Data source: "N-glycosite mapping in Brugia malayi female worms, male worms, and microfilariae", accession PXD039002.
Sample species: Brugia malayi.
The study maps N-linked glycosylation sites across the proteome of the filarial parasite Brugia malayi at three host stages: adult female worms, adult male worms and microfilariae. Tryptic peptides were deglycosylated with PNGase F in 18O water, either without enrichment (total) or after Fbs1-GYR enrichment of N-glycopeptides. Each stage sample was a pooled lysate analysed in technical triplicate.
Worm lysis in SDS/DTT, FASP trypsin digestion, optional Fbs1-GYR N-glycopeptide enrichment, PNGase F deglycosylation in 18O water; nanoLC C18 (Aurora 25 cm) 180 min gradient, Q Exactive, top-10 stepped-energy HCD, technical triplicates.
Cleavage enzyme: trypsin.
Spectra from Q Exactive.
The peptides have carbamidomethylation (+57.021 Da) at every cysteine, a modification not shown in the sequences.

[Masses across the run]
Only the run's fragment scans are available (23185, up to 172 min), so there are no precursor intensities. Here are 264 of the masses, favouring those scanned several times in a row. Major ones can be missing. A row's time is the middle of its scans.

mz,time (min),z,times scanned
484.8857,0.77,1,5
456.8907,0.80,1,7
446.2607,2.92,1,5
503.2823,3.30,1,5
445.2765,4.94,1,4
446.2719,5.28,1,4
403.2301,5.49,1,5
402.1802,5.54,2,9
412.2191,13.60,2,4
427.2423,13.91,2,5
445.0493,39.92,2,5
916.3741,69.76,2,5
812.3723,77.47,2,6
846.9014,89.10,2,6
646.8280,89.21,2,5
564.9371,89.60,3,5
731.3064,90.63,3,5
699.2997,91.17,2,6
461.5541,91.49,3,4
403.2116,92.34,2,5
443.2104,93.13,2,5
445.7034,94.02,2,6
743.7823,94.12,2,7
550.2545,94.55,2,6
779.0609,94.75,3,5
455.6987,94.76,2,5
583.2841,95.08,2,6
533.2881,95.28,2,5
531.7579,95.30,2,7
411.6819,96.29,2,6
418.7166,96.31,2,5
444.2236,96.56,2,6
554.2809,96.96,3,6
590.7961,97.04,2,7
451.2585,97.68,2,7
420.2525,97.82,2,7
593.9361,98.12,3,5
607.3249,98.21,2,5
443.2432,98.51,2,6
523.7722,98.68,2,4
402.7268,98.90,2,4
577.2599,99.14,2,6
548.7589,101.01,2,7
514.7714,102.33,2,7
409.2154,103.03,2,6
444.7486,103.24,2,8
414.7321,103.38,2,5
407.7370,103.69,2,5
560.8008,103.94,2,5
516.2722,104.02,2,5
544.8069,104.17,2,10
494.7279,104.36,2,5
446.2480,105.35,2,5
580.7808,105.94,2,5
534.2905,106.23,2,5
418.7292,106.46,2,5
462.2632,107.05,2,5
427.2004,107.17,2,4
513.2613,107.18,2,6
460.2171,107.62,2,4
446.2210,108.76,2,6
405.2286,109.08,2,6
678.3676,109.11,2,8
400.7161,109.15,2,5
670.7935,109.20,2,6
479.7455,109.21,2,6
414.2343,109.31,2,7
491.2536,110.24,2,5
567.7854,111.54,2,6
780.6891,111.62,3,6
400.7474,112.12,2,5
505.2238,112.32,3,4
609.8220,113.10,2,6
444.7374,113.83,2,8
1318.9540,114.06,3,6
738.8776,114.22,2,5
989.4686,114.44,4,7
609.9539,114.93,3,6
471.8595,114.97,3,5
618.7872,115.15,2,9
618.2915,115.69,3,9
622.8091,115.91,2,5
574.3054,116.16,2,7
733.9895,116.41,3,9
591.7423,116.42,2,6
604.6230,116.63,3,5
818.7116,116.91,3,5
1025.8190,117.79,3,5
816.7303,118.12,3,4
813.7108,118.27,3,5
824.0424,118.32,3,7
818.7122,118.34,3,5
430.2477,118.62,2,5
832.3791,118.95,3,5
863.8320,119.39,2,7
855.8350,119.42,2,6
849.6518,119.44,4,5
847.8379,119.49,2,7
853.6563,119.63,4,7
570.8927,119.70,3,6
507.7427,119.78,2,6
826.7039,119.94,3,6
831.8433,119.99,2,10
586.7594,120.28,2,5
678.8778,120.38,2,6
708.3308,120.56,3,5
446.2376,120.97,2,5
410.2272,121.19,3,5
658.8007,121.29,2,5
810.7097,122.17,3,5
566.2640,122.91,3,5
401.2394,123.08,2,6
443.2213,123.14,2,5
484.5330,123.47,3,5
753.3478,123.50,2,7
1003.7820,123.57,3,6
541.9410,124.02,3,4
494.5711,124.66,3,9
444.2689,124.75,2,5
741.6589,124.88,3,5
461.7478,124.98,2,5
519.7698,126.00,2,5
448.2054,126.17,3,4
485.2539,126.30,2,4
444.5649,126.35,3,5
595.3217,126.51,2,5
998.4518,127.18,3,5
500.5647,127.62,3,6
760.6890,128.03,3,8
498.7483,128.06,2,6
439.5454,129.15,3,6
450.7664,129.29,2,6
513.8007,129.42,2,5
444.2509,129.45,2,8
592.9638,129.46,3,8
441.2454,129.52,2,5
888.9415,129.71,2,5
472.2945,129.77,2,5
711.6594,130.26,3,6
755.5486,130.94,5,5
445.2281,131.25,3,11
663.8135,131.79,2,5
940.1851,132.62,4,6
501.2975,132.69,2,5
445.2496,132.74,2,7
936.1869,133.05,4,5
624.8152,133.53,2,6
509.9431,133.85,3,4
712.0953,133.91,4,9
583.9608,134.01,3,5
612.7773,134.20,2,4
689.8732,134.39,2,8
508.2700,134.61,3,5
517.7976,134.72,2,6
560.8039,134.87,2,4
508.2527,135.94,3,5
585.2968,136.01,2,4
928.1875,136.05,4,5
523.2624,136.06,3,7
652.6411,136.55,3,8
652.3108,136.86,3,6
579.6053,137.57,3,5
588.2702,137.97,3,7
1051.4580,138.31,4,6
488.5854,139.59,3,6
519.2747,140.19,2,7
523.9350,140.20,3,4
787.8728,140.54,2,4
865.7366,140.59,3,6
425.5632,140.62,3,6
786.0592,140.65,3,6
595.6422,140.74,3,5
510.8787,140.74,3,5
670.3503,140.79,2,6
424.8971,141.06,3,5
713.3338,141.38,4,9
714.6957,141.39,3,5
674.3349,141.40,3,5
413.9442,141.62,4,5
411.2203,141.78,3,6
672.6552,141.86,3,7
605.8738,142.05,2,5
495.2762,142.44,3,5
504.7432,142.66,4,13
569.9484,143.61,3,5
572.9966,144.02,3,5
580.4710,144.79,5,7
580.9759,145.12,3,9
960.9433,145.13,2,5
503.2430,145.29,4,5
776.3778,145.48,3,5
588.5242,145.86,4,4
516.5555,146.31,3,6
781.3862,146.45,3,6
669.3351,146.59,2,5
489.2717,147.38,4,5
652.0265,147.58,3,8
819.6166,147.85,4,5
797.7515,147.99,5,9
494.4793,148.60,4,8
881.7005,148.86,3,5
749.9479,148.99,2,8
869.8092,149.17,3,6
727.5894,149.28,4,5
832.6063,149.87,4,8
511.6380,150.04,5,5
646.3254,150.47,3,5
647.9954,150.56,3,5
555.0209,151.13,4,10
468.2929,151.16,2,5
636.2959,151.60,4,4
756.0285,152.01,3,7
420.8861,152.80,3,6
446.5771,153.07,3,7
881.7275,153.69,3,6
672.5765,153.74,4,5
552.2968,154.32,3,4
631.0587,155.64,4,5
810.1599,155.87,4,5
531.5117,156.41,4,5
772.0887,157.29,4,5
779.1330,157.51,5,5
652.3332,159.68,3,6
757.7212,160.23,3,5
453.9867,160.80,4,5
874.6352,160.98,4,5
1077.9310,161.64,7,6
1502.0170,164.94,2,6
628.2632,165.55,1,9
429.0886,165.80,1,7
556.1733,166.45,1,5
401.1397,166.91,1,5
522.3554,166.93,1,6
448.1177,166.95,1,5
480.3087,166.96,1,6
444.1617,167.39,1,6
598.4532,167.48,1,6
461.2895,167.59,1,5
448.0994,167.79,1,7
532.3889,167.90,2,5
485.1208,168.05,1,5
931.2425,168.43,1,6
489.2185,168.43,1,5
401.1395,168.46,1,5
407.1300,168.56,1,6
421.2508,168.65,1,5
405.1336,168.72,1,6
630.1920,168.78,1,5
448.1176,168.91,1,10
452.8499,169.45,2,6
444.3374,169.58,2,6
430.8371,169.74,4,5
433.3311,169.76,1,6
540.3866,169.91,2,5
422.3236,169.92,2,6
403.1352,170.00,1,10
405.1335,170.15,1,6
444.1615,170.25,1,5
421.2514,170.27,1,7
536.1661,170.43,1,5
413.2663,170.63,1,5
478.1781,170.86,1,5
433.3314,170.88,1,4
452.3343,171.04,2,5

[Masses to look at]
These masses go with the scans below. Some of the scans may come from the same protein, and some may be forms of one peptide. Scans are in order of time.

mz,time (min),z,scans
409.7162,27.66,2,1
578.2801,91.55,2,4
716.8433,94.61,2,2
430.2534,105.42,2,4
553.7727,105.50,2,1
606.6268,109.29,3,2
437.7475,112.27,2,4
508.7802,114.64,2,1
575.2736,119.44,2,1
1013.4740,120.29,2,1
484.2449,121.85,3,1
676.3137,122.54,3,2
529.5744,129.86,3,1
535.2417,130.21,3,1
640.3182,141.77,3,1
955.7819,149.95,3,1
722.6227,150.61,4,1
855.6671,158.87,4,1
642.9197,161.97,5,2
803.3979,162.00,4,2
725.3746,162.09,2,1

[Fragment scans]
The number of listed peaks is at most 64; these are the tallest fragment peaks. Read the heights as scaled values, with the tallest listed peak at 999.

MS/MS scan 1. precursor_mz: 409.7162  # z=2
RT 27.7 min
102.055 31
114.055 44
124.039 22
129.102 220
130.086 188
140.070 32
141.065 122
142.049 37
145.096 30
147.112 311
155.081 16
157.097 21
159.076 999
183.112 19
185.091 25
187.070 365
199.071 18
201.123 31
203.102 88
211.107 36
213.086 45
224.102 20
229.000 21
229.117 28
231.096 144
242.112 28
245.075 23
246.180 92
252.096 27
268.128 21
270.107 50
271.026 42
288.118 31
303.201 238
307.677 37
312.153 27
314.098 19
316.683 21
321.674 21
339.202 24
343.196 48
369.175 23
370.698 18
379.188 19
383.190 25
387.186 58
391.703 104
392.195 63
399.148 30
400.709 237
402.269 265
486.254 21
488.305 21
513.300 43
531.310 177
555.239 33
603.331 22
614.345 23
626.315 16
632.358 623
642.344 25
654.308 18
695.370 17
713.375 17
Call: DATEVGVK
ID confidence: 99%
Not ruled out: -
Peak assignments:
102.055  imm(E)
129.102  y1-H2O
130.086  y1-NH3
147.112  y1
157.097  int(VG)
159.076  a2
187.070  b2
201.123  int(EV-CO)
203.102  int(TE-CO)
211.107  int(EV-H2O)
213.086  int(TE-H2O)
229.117  int(EV)
231.096  int(TE)
246.180  y2
270.107  b3-H2O
288.118  b3
303.201  y3
307.677  y6-H2O(2+)
316.683  y6(2+)
343.196  y7-H2O(2+)
387.186  int(TEVG)
399.148  b4-H2O
400.709  precursor-H2O(2+)
402.269  y4
513.300  y5-H2O
531.310  y5
555.239  b6-H2O
614.345  y6-H2O
632.358  y6
654.308  b7-H2O

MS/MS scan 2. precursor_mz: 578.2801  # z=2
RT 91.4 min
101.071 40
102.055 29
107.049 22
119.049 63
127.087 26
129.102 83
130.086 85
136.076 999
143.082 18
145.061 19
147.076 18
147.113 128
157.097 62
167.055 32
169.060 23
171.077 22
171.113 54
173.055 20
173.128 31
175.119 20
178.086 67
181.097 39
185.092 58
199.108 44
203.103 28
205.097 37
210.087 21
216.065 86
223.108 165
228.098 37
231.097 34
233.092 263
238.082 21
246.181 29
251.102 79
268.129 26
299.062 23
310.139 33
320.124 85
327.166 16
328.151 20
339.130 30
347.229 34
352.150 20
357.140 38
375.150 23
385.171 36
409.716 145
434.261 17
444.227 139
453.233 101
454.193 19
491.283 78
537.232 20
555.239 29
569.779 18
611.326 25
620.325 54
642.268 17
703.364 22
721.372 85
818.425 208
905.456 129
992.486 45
Call: YSSPTEGSTVK
ID confidence: 99%
Not ruled out: -
Peak assignments:
102.055  imm(E)
129.102  y1-H2O
130.086  y1-NH3
136.076  imm(Y)
145.061  int(GS)
147.113  y1
157.097  int(SP-CO)
171.113  int(PT-CO)
181.097  int(PT-H2O)
185.092  int(SP)
199.108  int(PT)
203.103  int(TE-CO)
223.108  a2
231.097  int(TE)
233.092  b2-H2O
246.181  y2
251.102  b2
310.139  a3
320.124  b3-H2O
328.151  int(PTE)
347.229  y3
375.150  int(TEGS)
385.171  int(PTEG)
409.716  y8(2+)
434.261  y4
444.227  y9-H2O(2+)
453.233  y9(2+)
491.283  y5
620.325  y6
703.364  y7-H2O
721.372  y7
818.425  y8
905.456  y9
992.486  y10

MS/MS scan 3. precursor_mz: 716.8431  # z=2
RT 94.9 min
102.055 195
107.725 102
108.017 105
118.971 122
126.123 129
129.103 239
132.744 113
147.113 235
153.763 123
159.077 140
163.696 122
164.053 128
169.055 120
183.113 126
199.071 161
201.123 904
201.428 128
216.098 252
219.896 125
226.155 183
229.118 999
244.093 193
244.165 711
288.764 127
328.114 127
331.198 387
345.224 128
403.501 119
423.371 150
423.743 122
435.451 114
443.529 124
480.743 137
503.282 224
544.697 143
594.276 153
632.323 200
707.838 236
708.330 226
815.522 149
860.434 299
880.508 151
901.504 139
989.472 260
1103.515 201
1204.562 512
Call: VETNEDLETASPK
ID confidence: 99%
Not ruled out: -
Peak assignments:
102.055  imm(E)
129.103  y1-H2O
147.113  y1
159.077  int(AS)
201.123  a2
216.098  int(TN)
226.155  y2-H2O
229.118  b2
244.093  int(NE)
244.165  y2
331.198  y3
503.282  y5
594.276  y11-NH3(2+)
632.323  y6
707.838  precursor-H2O(2+)
708.330  precursor-NH3(2+)
860.434  y8
989.472  y9
1103.515  y10
1204.562  y11

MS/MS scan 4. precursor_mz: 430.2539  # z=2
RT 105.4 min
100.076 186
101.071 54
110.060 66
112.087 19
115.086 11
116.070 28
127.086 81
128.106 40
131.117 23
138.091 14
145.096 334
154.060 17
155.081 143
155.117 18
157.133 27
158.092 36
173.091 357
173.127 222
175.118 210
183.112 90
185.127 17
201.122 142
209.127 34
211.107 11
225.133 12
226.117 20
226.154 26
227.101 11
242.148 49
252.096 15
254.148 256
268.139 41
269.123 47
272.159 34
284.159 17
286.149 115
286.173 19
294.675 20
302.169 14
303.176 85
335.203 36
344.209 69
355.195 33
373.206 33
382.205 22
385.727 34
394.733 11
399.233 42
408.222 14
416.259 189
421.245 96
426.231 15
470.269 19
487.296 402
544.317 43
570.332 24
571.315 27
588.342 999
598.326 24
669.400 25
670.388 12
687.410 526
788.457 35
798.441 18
Call: ATVTALQR
ID confidence: 99%
Not ruled out: -
Peak assignments:
101.071  imm(Q)
112.087  imm(R-NH3)
145.096  a2
155.081  b2-H2O
157.133  int(AL-CO)
158.092  y1-NH3
173.091  b2
173.127  int(TV-CO)
175.118  y1
183.112  int(TV-H2O)
185.127  int(AL)
201.122  int(TV)
242.148  int(LQ)
254.148  b3-H2O
272.159  b3
284.159  int(TVT-H2O)
286.149  y2-NH3
286.173  int(TAL)
294.675  y5(2+)
302.169  int(TVT)
303.176  y2
335.203  y6-H2O(2+)
344.209  y6(2+)
355.195  b4-H2O
373.206  b4
385.727  y7-H2O(2+)
394.733  y7(2+)
399.233  y3-NH3
416.259  y3
421.245  precursor-H2O(2+)
426.231  b5-H2O
470.269  y4-NH3
487.296  y4
570.332  y5-H2O
571.315  y5-NH3
588.342  y5
669.400  y6-H2O
670.388  y6-NH3
687.410  y6
788.457  y7

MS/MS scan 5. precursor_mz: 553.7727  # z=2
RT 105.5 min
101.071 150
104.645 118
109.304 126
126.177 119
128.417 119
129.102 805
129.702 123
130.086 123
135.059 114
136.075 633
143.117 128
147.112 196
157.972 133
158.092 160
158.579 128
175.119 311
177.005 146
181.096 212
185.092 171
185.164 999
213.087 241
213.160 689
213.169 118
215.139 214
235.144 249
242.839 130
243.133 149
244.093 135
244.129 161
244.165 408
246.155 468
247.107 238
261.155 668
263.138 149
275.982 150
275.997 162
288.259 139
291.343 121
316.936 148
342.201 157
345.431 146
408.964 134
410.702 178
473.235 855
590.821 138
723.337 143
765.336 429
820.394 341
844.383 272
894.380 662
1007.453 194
Call: VLEYEPDNK
ID confidence: 99%
Not ruled out: -
Peak assignments:
129.102  y1-H2O
130.086  y1-NH3
136.075  imm(Y)
147.112  y1
185.092  int(PD-CO)
185.164  a2
213.087  int(PD)
213.160  b2
215.139  int(LE-CO)
243.133  int(LE)
244.129  y2-NH3
261.155  y2
342.201  b3
473.235  y4
765.336  y6
894.380  y7
1007.453  y8

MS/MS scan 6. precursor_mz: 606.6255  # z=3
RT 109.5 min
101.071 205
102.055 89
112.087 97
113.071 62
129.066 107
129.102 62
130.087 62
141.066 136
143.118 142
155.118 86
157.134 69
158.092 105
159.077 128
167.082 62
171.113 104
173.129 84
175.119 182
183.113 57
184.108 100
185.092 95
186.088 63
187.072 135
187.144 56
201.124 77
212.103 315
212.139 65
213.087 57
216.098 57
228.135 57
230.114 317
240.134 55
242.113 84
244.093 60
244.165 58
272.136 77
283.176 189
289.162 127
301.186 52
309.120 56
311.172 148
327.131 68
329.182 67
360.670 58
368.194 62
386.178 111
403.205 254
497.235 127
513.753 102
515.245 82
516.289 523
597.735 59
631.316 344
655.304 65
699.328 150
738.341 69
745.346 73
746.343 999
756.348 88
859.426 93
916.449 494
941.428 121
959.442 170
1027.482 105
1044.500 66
Call: AGTVGEGTTQGLDDLNNR
ID confidence: 99%
Not ruled out: -
Peak assignments:
101.071  a2
102.055  imm(E)
112.087  imm(R-NH3)
129.066  b2
141.066  int(GT-H2O)
143.118  int(GL-CO)
158.092  y1-NH3
159.077  int(GT)
171.113  int(GL)
173.129  int(TV-CO)
175.119  y1
183.113  int(TV-H2O)
186.088  int(QG)
187.072  int(GE)
201.124  int(TV)
212.103  b3-H2O
228.135  int(LN)
230.114  b3
244.093  int(GEG)
272.136  y2-NH3
289.162  y2
301.186  a4
311.172  b4-H2O
329.182  b4
368.194  b5-H2O
386.178  y3-NH3
403.205  y3
497.235  b6-H2O
513.753  y9-H2O(2+)
515.245  b6
516.289  y4
631.316  y5
655.304  b8-H2O
745.346  y14(2+)
746.343  y6
756.348  b9-H2O
859.426  y7
916.449  y8
941.428  b11-H2O
959.442  b11
1027.482  y9-NH3
1044.500  y9

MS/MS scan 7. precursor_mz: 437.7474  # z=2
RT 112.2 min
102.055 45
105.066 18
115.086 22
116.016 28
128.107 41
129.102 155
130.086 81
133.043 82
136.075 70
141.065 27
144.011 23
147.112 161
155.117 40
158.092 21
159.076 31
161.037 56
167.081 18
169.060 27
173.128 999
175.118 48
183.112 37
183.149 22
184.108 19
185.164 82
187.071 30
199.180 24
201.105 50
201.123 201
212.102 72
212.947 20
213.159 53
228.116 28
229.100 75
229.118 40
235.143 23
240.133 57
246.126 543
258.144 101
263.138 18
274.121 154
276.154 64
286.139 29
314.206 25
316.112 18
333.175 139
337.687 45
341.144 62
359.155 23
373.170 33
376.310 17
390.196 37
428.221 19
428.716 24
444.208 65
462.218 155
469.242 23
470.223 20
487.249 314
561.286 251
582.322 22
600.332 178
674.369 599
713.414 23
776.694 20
Call: SIIVEGEK
ID confidence: 99%
Not ruled out: -
Peak assignments:
102.055  imm(E)
129.102  y1-H2O
130.086  y1-NH3
147.112  y1
159.076  int(EG-CO)
169.060  int(EG-H2O)
173.128  a2
183.112  b2-H2O
185.164  int(IV-CO)
187.071  int(EG)
201.123  b2
213.159  int(IV)
229.118  int(VE)
258.144  y2-H2O
276.154  y2
286.139  int(VEG)
314.206  b3
316.112  int(EGE)
333.175  y3
337.687  y6(2+)
444.208  y4-H2O
462.218  y4
561.286  y5
674.369  y6
Further peaks fit a co-eluting peptide: CIIPNEK, 2+, precursor 437.23. Ions: b2 274.121, y3 390.196, y4 487.249, y5 600.332, y6 713.414

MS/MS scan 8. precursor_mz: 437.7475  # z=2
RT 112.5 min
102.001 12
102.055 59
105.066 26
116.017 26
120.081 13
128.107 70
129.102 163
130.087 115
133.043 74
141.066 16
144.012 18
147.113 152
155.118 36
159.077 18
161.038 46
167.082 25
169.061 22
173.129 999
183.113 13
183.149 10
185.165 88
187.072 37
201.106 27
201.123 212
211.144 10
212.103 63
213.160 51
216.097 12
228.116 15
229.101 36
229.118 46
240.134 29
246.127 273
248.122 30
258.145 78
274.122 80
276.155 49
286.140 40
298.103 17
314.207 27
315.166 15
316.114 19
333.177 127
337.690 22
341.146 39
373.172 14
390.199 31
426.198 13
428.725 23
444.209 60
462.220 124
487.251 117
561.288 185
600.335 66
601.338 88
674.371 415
Same precursor as scan 7 and at about the same time. Recurring here: that scan's b3, y1, y2, y3, y4, y5, y6 and y6(2+).
Call: SIIVEGEK
ID confidence: 99%
Not ruled out: -
Peak assignments:
102.055  imm(E)
129.102  y1-H2O
130.087  y1-NH3
147.113  y1
159.077  int(EG-CO)
169.061  int(EG-H2O)
173.129  a2
183.113  b2-H2O
185.165  int(IV-CO)
187.072  int(EG)
201.123  b2
213.160  int(IV)
229.118  int(VE)
258.145  y2-H2O
276.155  y2
286.140  int(VEG)
298.103  int(EGE-H2O)
314.207  b3
315.166  y3-H2O
316.114  int(EGE)
333.177  y3
337.690  y6(2+)
444.209  y4-H2O
462.220  y4
561.288  y5
674.371  y6

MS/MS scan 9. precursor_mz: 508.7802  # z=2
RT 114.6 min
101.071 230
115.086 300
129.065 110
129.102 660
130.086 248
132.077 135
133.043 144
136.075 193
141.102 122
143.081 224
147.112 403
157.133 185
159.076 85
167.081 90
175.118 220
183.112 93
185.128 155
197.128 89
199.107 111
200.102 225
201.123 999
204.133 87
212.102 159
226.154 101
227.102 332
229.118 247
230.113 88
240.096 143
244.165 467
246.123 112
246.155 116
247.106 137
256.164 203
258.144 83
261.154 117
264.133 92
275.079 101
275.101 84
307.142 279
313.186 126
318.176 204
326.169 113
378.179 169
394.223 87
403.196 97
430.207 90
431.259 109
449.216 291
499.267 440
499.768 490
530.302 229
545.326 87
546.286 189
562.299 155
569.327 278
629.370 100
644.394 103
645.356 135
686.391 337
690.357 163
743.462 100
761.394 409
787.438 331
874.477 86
Call: AAIAQIAACK
ID confidence: 99%
Not ruled out: -
Peak assignments:
101.071  imm(Q)
115.086  a2
129.102  y1-H2O
130.086  y1-NH3
133.043  imm(C(cam))
143.081  b2
147.112  y1
256.164  b3
307.142  y2
313.186  int(IAQ)
378.179  y3
449.216  y4
562.299  y5
690.357  y6
761.394  y7
874.477  y8

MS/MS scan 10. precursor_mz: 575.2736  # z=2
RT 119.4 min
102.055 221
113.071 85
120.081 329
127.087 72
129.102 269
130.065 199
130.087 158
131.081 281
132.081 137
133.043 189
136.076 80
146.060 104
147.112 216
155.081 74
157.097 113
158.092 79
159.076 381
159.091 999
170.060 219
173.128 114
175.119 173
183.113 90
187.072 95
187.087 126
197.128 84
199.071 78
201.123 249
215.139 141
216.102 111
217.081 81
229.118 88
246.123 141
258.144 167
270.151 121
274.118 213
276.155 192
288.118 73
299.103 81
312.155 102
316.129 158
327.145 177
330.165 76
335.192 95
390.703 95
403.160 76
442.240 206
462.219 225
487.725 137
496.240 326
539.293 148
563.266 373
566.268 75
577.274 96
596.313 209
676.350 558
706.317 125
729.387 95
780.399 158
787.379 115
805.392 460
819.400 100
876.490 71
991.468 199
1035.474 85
Call: ASWELTGEEK
ID confidence: 99%
Not ruled out: -
Peak assignments:
102.055  imm(E)
129.102  y1-H2O
130.087  y1-NH3
131.081  a2
147.112  y1
159.076  b2
159.091  imm(W)
187.072  int(GE)
197.128  int(LT-H2O)
215.139  int(LT)
246.123  int(SW-CO)
258.144  y2-H2O
274.118  int(SW)
276.155  y2
288.118  int(TGE)
316.129  int(WE)
327.145  b3-H2O
330.165  y6-NH3(2+)
403.160  int(SWE)
462.219  y4
487.725  y8-NH3(2+)
496.240  y8(2+)
563.266  y5
566.268  precursor-H2O(2+)
676.350  y6
787.379  y7-H2O
805.392  y7
991.468  y8

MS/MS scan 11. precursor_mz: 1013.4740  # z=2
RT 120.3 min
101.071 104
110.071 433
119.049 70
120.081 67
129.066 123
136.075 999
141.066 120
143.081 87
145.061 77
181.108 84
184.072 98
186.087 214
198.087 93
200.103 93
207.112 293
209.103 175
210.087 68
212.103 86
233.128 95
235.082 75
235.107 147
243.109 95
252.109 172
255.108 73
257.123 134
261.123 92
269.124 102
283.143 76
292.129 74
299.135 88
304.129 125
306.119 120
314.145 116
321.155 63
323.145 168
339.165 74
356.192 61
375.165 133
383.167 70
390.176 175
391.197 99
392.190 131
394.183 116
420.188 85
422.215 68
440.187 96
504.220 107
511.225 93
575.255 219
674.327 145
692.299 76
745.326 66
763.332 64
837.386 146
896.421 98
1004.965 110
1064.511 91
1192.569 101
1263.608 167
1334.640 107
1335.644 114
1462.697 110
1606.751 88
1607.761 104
Call: YAGGAGSGAAAQNLYVANHAY
ID confidence: 99%
Not ruled out: -
Peak assignments:
101.071  imm(Q)
110.071  imm(H)
129.066  int(AG)
136.075  imm(Y)
143.081  int(AA)
145.061  int(GS)
181.108  int(HA-CO)
186.087  int(AN)
200.103  int(AQ)
207.112  a2
209.103  int(HA)
235.107  b2
243.109  int(QN)
252.109  int(NH)
257.123  int(AGGA)
292.129  b3
314.145  int(AQN)
323.145  int(ANH)
356.192  int(QNL)
390.176  y3
391.197  int(NLY)
392.190  a5
394.183  int(ANHA)
420.188  b5
422.215  int(VANH)
504.220  y4
575.255  y5
674.327  y6
692.299  b9
745.326  b10-H2O
763.332  b10
837.386  y7
896.421  y19(2+)
1004.965  precursor-NH3(2+)
1064.511  y9
1192.569  y10
1263.608  y11
1334.640  y12
1335.644  y12 M+1
1462.697  y14
1606.751  y16
1607.761  y16 M+1

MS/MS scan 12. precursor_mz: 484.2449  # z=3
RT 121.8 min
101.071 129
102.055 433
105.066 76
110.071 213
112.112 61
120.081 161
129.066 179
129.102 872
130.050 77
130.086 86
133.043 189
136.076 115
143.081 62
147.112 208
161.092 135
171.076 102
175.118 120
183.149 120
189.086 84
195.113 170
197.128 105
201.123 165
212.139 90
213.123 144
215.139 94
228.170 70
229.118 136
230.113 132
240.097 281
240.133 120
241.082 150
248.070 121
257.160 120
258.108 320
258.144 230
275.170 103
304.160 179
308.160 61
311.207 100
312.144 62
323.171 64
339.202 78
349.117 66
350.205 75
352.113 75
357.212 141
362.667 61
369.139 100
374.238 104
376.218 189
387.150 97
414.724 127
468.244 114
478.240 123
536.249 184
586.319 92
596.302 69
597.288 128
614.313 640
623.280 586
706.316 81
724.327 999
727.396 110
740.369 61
Call: KVEQEITSCTQK
ID confidence: 99%
Not ruled out: -
Peak assignments:
101.071  imm(Q)
102.055  imm(E)
129.102  y1-H2O
130.086  y1-NH3
133.043  imm(C(cam))
147.112  y1
161.092  int(TS-CO)
171.076  int(TS-H2O)
189.086  int(TS)
197.128  int(IT-H2O)
201.123  int(VE-CO)
215.139  int(IT)
228.170  b2
229.118  int(VE)
230.113  int(TQ)
240.097  int(EQ-H2O)
248.070  int(SC)
257.160  y2-H2O
258.108  int(EQ)
258.144  y2-NH3
275.170  y2
312.144  y5(2+)
339.202  b3-H2O
349.117  int(TSC)
357.212  b3
362.667  y6(2+)
369.139  int(EQE-H2O)
376.218  y3
387.150  int(EQE)
414.724  b7(2+)
468.244  b4-NH3
478.240  precursor-H2O(3+)
536.249  y4
586.319  a5
596.302  b5-H2O
597.288  b5-NH3
614.313  b5
623.280  y5
706.316  y6-H2O
724.327  y6
727.396  b6

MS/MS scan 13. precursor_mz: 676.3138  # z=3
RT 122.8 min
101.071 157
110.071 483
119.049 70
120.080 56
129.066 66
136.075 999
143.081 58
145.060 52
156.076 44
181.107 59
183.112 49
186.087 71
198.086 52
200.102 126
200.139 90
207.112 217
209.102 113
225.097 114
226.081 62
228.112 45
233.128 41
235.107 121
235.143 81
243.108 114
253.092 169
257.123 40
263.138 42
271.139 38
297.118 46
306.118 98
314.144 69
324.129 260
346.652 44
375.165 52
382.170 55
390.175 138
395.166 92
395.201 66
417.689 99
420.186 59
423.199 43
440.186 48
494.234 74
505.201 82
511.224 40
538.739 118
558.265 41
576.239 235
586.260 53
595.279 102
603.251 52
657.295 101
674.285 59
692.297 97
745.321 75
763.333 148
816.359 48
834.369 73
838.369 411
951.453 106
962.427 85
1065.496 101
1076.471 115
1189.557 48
Relative to scan 11, the neutral mass is about 0.99 Da heavier. Recurring here: scan 11's b2, b5, b9, b10 and y3. Moved by the same mass: scan 11's y4 to 505.201, y5 to 576.239, y7 to 838.369, y9 to 1065.496.
Call: YAGGAGSGAAAQNLYVAN[Deamidated]HAY
ID confidence: 99%
Not ruled out: -
Peak assignments:
101.071  imm(Q)
110.071  imm(H)
129.066  int(AG)
136.075  imm(Y)
143.081  int(AA)
145.060  int(GS)
181.107  int(HA-CO)
186.087  int(AGG)
200.102  int(AQ)
207.112  a2
209.102  int(HA)
225.097  int(N[Deamidated]H-CO)
235.107  b2
235.143  int(YV-CO)
243.108  int(QN)
253.092  int(N[Deamidated]H)
257.123  int(AGGA)
263.138  int(YV)
271.139  int(AAQ)
314.144  int(AQN)
324.129  int(AN[Deamidated]H)
390.175  y3
395.166  int(AN[Deamidated]HA)
420.186  b5
423.199  int(VAN[Deamidated]H)
505.201  y4
576.239  y5
603.251  b8-H2O
674.285  b9-H2O
692.297  b9
745.321  b10-H2O
763.333  b10
816.359  b11-H2O
834.369  b11
838.369  y7
951.453  y8
962.427  b12
1065.496  y9
1076.471  b13
1189.557  b14

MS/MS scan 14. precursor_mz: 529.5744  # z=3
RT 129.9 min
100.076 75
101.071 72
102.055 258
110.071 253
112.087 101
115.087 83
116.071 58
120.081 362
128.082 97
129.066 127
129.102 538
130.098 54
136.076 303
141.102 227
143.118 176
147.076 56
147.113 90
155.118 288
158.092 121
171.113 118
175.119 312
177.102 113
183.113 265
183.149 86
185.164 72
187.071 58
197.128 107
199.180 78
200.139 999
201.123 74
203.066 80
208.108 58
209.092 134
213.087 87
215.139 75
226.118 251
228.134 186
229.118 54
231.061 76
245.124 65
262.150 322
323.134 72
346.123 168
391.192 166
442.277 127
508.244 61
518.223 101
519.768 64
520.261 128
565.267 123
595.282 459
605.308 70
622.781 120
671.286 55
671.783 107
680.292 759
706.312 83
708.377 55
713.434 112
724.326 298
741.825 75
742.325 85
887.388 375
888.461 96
Call: NIDDNKYEGFESR
ID confidence: 99%
Not ruled out: -
Peak assignments:
102.055  imm(E)
112.087  imm(R-NH3)
120.081  imm(F)
136.076  imm(Y)
158.092  y1-NH3
175.119  y1
187.071  int(EG)
200.139  a2
201.123  int(ID-CO)
203.066  int(DD-CO)
228.134  b2
229.118  int(ID)
231.061  int(DD)
245.124  y2-NH3
262.150  y2
391.192  y3
508.244  y8(2+)
565.267  y9(2+)
595.282  y5
622.781  y10(2+)
671.286  y11-H2O(2+)
671.783  y11-NH3(2+)
680.292  y11(2+)
706.312  y6-H2O
724.326  y6
887.388  y7

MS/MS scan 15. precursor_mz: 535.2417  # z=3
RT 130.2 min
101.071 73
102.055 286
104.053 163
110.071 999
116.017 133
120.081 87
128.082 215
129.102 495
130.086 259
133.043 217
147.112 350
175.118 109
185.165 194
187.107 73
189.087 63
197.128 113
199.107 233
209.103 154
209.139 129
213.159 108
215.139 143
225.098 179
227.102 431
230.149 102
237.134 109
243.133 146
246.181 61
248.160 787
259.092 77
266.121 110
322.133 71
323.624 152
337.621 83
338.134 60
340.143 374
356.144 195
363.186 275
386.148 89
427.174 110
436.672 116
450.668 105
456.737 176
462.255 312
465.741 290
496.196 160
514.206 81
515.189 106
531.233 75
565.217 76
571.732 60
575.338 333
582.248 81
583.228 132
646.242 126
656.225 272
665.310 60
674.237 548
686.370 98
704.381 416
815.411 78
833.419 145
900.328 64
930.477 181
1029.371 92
Call: MAHSSCPEELVDTK
ID confidence: 99%
Not ruled out: -
Peak assignments:
102.055  imm(E)
104.053  imm(M)
110.071  imm(H)
129.102  y1-H2O
130.086  y1-NH3
133.043  imm(C(cam))
147.112  y1
185.165  int(LV-CO)
199.107  int(PE-CO)
209.103  int(AH)
213.159  int(LV)
215.139  int(EL-CO)
225.098  int(HS)
227.102  int(PE)
230.149  y2-H2O
243.133  int(EL)
248.160  y2
259.092  int(EE)
322.133  b3-H2O
337.621  b6(2+)
338.134  int(PEE-H2O)
340.143  b3
356.144  int(PEE)
363.186  y3
386.148  b7(2+)
427.174  b4
450.668  b8(2+)
456.737  y8-H2O(2+)
462.255  y4
465.741  y8(2+)
496.196  b5-H2O
514.206  b5
515.189  b9(2+)
571.732  b10(2+)
575.338  y5
646.242  a6
656.225  b6-H2O
674.237  b6
686.370  y6-H2O
704.381  y6
815.411  y7-H2O
833.419  y7
900.328  b8
930.477  y8
1029.371  b9

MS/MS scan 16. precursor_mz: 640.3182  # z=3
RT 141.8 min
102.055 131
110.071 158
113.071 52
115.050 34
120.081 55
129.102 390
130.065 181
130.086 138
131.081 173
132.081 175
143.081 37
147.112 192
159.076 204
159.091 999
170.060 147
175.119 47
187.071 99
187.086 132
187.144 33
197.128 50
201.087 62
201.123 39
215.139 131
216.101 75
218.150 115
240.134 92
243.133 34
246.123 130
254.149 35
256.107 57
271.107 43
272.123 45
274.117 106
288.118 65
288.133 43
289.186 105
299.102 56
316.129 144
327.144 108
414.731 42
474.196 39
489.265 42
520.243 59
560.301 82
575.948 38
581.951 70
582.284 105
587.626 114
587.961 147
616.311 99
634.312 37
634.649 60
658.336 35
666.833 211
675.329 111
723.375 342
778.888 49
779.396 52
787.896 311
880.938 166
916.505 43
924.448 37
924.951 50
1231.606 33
Against scan 10, the neutral mass is about 769.40 Da heavier. The peaks in common include scan 10's b2 and y1. Shifted by that mass, divided by the ion's charge: scan 10's y4 to 1231.606 (y12 here), y8(2+) to 880.938 (y16(2+) here).
Call: ASWELTGEEKLDAAEAAK
ID confidence: 99%
Not ruled out: -
Peak assignments:
102.055  imm(E)
129.102  y1-H2O
130.086  y1-NH3
131.081  a2
143.081  int(AA)
147.112  y1
159.076  b2
159.091  imm(W)
187.071  int(GE)
187.144  int(LT-CO)
197.128  int(LT-H2O)
201.087  int(AE)
201.123  y2-NH3
215.139  int(LT)
218.150  y2
243.133  int(EL)
246.123  int(SW-CO)
256.107  int(SW-H2O)
272.123  int(AAE)
274.117  int(SW)
288.118  int(TGE)
288.133  int(WE-CO)
289.186  y3
316.129  int(WE)
327.144  b3-H2O
474.196  b4
489.265  y5
560.301  y6
587.626  y16(3+)
587.961  y16(3+) M+1
616.311  y12(2+)
634.312  precursor-H2O(3+)
634.649  precursor-H2O(3+) M+1
666.833  y13(2+)
675.329  y7
723.375  y14(2+)
778.888  y15-H2O(2+)
779.396  y15-H2O(2+) M+1
787.896  y15(2+)
880.938  y16(2+)
916.505  y9
924.448  y17(2+)
924.951  y17(2+) M+1
1231.606  y12

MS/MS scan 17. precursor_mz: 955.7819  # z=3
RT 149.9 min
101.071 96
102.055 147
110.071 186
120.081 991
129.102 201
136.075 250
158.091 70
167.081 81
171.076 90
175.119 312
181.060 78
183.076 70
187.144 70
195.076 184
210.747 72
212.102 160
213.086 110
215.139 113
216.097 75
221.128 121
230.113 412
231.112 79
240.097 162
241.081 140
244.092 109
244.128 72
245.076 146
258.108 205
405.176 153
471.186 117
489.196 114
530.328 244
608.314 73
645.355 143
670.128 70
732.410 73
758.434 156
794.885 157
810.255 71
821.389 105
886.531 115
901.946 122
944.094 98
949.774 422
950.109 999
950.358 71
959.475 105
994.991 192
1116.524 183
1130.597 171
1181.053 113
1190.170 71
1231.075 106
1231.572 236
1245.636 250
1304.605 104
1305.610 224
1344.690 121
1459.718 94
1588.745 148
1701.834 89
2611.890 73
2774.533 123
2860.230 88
Call: QEFTQDEANTIEDVDEDKIDEIIR
ID confidence: 99%
Not ruled out: -
Peak assignments:
101.071  a1
102.055  imm(E)
120.081  imm(F)
158.091  y1-NH3
175.119  y1
187.144  int(TI-CO)
215.139  int(TI)
216.097  int(NT)
230.113  a2
240.097  b2-H2O
241.081  b2-NH3
244.092  int(QD)
244.128  int(DK)
245.076  int(DE)
258.108  b2
405.176  b3
489.196  b4-NH3
530.328  y4
645.355  y5
758.434  y6
794.885  y13(2+)
886.531  y7
901.946  y15(2+)
949.774  precursor-H2O(3+)
950.109  precursor-NH3(3+)
1116.524  y19(2+)
1130.597  y9
1231.075  y21(2+)
1231.572  y21(2+) M+1
1245.636  y10
1304.605  y22(2+)
1344.690  y11
1459.718  y12
1588.745  y13
1701.834  y14

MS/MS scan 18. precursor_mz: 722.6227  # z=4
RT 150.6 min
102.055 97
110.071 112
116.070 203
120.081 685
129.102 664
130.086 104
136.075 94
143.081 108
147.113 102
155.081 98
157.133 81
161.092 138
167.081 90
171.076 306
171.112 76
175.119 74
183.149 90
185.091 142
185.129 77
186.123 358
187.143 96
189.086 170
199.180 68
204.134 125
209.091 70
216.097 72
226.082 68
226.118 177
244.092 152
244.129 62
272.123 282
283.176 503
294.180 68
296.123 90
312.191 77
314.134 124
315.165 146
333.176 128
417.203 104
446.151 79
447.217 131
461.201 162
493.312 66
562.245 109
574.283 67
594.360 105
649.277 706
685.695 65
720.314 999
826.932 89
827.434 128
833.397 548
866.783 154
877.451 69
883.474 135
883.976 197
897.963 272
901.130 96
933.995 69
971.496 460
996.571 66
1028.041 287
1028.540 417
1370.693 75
Call: STTPGKPITINENKPSEFIIASDNEGK
ID confidence: 99%
Not ruled out: -
Peak assignments:
102.055  imm(E)
120.081  imm(F)
129.102  y1-H2O
130.086  y1-NH3
147.113  y1
155.081  int(PG)
157.133  int(IA-CO)
161.092  a2
167.081  int(PS-H2O)
171.076  b2-H2O
185.091  int(PS)
185.129  int(IA)
186.123  y2-H2O
189.086  b2
204.134  y2
216.097  int(NE-CO)
226.082  int(NE-H2O)
244.092  int(NE)
272.123  b3-H2O
283.176  int(PGK)
294.180  int(PIT-H2O)
296.123  int(PSE-H2O)
312.191  int(PIT)
314.134  int(PSE)
315.165  y3-H2O
333.176  y3
417.203  y8(2+)
446.151  int(SDNE)
447.217  y4
461.201  int(PSEF)
493.312  int(PGKPI)
562.245  y5
574.283  int(PSEFI)
594.360  int(PGKPIT)
649.277  y6
685.695  b19(3+)
720.314  y7
833.397  y8
866.783  y24(3+)
897.963  b17(2+)
971.496  b18(2+)
996.571  b10
1028.041  b19(2+)
1028.540  b19(2+) M+1

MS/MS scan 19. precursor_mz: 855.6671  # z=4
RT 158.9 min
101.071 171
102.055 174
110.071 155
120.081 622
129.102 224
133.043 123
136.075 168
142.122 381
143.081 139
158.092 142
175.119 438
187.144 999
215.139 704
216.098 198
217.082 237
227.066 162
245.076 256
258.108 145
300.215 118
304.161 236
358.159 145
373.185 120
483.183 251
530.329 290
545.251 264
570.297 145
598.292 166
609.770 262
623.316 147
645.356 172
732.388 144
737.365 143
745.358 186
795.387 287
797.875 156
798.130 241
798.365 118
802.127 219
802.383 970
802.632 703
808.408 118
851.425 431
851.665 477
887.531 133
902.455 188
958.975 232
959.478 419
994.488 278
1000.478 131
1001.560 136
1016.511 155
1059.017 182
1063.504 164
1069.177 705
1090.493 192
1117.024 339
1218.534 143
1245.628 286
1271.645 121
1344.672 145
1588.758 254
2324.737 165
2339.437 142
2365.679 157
Relative to scan 17, the neutral mass is about 554.32 Da heavier. The peaks in common include scan 17's y1, y4, y5, y10 and y13. Shifted by that mass: scan 17's b3 to 959.478 (b8 here).
Call: ITPSRQEFTQDEANTIEDVDEDKIDEIIR
ID confidence: 90%
Not ruled out: -
Peak assignments:
101.071  imm(Q)
102.055  imm(E)
120.081  imm(F)
158.092  y1-NH3
175.119  y1
187.144  a2
215.139  b2
216.098  int(NT)
217.082  int(DE-CO)
227.066  int(DE-H2O)
245.076  int(DE)
258.108  int(QE)
358.159  int(IED)
530.329  y4
598.292  int(PSRQE)
623.316  y10(2+)
645.356  y5
745.358  int(PSRQEF)
795.387  b7-NH3
802.127  y27(4+)
851.425  y14(2+)
958.975  y16(2+)
959.478  b8
994.488  y17(2+)
1001.560  y8
1059.017  y18(2+)
1069.177  y27(3+)
1245.628  y10
1588.758  y13

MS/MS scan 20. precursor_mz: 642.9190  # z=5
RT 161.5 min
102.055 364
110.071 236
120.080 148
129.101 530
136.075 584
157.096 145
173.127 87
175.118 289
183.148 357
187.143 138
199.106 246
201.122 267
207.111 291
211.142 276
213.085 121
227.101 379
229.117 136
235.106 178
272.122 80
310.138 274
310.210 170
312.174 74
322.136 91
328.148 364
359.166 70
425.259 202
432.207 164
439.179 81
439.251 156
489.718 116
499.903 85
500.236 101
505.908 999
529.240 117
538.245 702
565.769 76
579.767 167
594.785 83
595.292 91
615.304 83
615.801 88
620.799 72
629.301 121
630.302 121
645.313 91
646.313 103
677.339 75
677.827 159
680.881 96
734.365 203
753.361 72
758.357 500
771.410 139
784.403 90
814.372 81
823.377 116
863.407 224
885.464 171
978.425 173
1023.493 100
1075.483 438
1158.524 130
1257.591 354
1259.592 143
Call: YASICQQHGLVPIVEPETLPDGEHDLHR
ID confidence: 99%
Not ruled out: -
Peak assignments:
102.055  imm(E)
110.071  imm(H)
136.075  imm(Y)
173.127  int(SI-CO)
175.118  y1
183.148  int(PI-CO)
199.106  int(EP-CO)
201.122  int(SI)
207.111  a2
211.142  int(PI)
213.085  int(PD)
227.101  int(EP)
229.117  int(VE)
235.106  b2
310.138  int(PET-H2O)
310.210  int(LVP)
312.174  y2
322.136  b3
328.148  int(PET)
359.166  y9(3+)
425.259  y3
432.207  y7(2+)
439.251  int(PIVE)
489.718  y8(2+)
505.908  y13(3+)
529.240  y9-H2O(2+)
538.245  y9(2+)
579.767  b10(2+)
594.785  y10(2+)
629.301  b11(2+)
645.313  y11(2+)
677.339  y5
677.827  b12(2+)
734.365  b13(2+)
758.357  y13(2+)
814.372  y14-NH3(2+)
863.407  y7
978.425  y8
1075.483  y9
1158.524  b10
1257.591  b11

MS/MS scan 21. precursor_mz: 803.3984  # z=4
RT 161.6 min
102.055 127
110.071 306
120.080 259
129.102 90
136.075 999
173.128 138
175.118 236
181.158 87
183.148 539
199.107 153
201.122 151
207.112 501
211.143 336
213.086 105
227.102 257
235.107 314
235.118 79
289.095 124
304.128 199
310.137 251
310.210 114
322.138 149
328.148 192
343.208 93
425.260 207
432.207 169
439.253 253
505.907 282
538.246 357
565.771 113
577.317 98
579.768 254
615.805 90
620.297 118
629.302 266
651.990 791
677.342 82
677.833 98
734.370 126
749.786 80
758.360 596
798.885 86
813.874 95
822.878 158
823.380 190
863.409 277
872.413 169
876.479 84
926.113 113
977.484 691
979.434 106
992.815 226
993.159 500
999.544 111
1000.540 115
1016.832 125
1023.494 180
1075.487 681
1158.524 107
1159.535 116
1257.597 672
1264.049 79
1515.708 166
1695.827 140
The same neutral mass as scan 20, in a different charge state and at about the same time. The peaks in common include scan 20's y3, y5, y7, y7(2+), y9, y9(2+), y13(2+) and y13(3+).
Call: YASICQQHGLVPIVEPETLPDGEHDLHR
ID confidence: 99%
Not ruled out: -
Peak assignments:
102.055  imm(E)
110.071  imm(H)
136.075  imm(Y)
173.128  int(SI-CO)
175.118  y1
183.148  int(PI-CO)
199.107  int(EP-CO)
201.122  int(SI)
207.112  a2
211.143  int(PI)
213.086  int(PD)
227.102  int(EP)
235.107  b2
289.095  int(CQ)
304.128  b3-H2O
310.137  int(PET-H2O)
310.210  int(LVP)
322.138  b3
328.148  int(PET)
425.260  y3
432.207  y7(2+)
439.253  int(PIVE)
505.907  y13(3+)
538.246  y9(2+)
579.768  b10(2+)
620.297  b11-H2O(2+)
629.302  b11(2+)
651.990  y17(3+)
677.342  y5
677.833  b12(2+)
734.370  b13(2+)
758.360  y13(2+)
798.885  precursor-H2O(4+)
813.874  y14-H2O(2+)
822.878  y14(2+)
823.380  y14(2+) M+1
863.409  y7
872.413  y15(2+)
926.113  y24(3+)
977.484  y17(2+)
992.815  y26(3+)
1075.487  y9
1158.524  b10
1159.535  b10 M+1
1257.597  b11
1515.708  y13

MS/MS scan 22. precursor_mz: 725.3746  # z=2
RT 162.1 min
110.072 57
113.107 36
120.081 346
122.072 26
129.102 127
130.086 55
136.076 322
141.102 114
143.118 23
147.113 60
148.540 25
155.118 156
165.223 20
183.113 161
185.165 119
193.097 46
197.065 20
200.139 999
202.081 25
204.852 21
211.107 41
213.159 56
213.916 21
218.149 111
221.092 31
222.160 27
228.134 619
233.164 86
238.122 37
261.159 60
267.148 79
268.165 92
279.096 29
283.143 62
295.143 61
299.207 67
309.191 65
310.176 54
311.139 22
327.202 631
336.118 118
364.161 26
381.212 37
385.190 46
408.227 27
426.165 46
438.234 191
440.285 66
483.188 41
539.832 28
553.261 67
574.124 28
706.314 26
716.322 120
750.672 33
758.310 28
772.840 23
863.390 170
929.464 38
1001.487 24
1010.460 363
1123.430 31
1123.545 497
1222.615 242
Call: NLVIFFYDGYAK
ID confidence: 99%
Not ruled out: -
Peak assignments:
120.081  imm(F)
129.102  y1-H2O
130.086  y1-NH3
136.076  imm(Y)
147.113  y1
185.165  int(LV-CO)
193.097  int(GY-CO)
200.139  a2
211.107  b2-NH3
213.159  int(LV)
218.149  y2
221.092  int(GY)
228.134  b2
233.164  int(IF-CO)
261.159  int(IF)
267.148  int(FF-CO)
279.096  int(YD)
283.143  int(FY-CO)
295.143  int(FF)
299.207  a3
309.191  b3-H2O
310.176  b3-NH3
311.139  int(FY)
327.202  b3
336.118  int(YDG)
381.212  y3
408.227  int(IFF)
426.165  int(FYD)
438.234  y4
440.285  b4
483.188  int(FYDG)
553.261  y5
716.322  y6
863.390  y7
1010.460  y8
1123.545  y9
1222.615  y10

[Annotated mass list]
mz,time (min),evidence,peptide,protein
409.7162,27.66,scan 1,DATEVGVK,Bma-nars-1.6
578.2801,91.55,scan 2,YSSPTEGSTVK,Bma-fkb-6
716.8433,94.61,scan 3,VETNEDLETASPK,Bma-fkb-6
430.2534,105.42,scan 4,ATVTALQR,bma-aldo-1
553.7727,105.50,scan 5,VLEYEPDNK,Bma-fkb-6
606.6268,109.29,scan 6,AGTVGEGTTQGLDDLNNR,bma-aldo-1
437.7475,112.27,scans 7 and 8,SIIVEGEK,Bma-fkb-6
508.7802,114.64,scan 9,AAIAQIAACK,Bma-fkb-6
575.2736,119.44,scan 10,ASWELTGEEK,Bma-fkb-6
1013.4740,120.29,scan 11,YAGGAGSGAAAQNLYVANHAY,bma-aldo-1
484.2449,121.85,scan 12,KVEQEITSCTQK,bma-dars-1
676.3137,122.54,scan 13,YAGGAGSGAAAQNLYVAN[Deamidated]HAY,bma-aldo-1
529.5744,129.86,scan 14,NIDDNKYEGFESR,Bma-ttll-12
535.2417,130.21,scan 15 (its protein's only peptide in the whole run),MAHSSCPEELVDTK,Bma-ath-1 (rests on one peptide)
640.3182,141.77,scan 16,ASWELTGEEKLDAAEAAK,Bma-fkb-6
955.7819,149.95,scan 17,QEFTQDEANTIEDVDEDKIDEIIR,Bm3063 (A0A0J9Y4R8)
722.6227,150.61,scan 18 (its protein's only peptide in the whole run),STTPGKPITINENKPSEFIIASDNEGK,PDZ domain containing protein (A0A4E9FRD1) (rests on one peptide)
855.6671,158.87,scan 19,ITPSRQEFTQDEANTIEDVDEDKIDEIIR,Bm3063 (A0A0J9Y4R8)
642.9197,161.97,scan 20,YASICQQHGLVPIVEPETLPDGEHDLHR,bma-aldo-1
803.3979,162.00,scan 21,YASICQQHGLVPIVEPETLPDGEHDLHR,bma-aldo-1
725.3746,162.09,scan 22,NLVIFFYDGYAK,Bm3063 (A0A0J9Y4R8)

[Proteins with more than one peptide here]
- Scans 2, 3, 5, 7, 8, 9, 10 and 16: 7 peptides of peptidylprolyl isomerase (Bma-fkb-6, A0A1U7F428). These scans cover residues 137-155, 242-259, 364-382 and 409-421 of its 426 residues.
- Scans 4, 6, 11, 13, 20 and 21: 4 peptides of Fructose-bisphosphate aldolase (bma-aldo-1, A0A0H5S7G0). These scans cover residues 117-134, 174-201, 252-259 and 343-363 of its 363 residues.
- Scans 17, 19 and 22: 3 peptides of Bm3063 (Bm3063, A0A0J9Y4R8). These scans cover residues 55-83 and 88-99 of its 362 residues.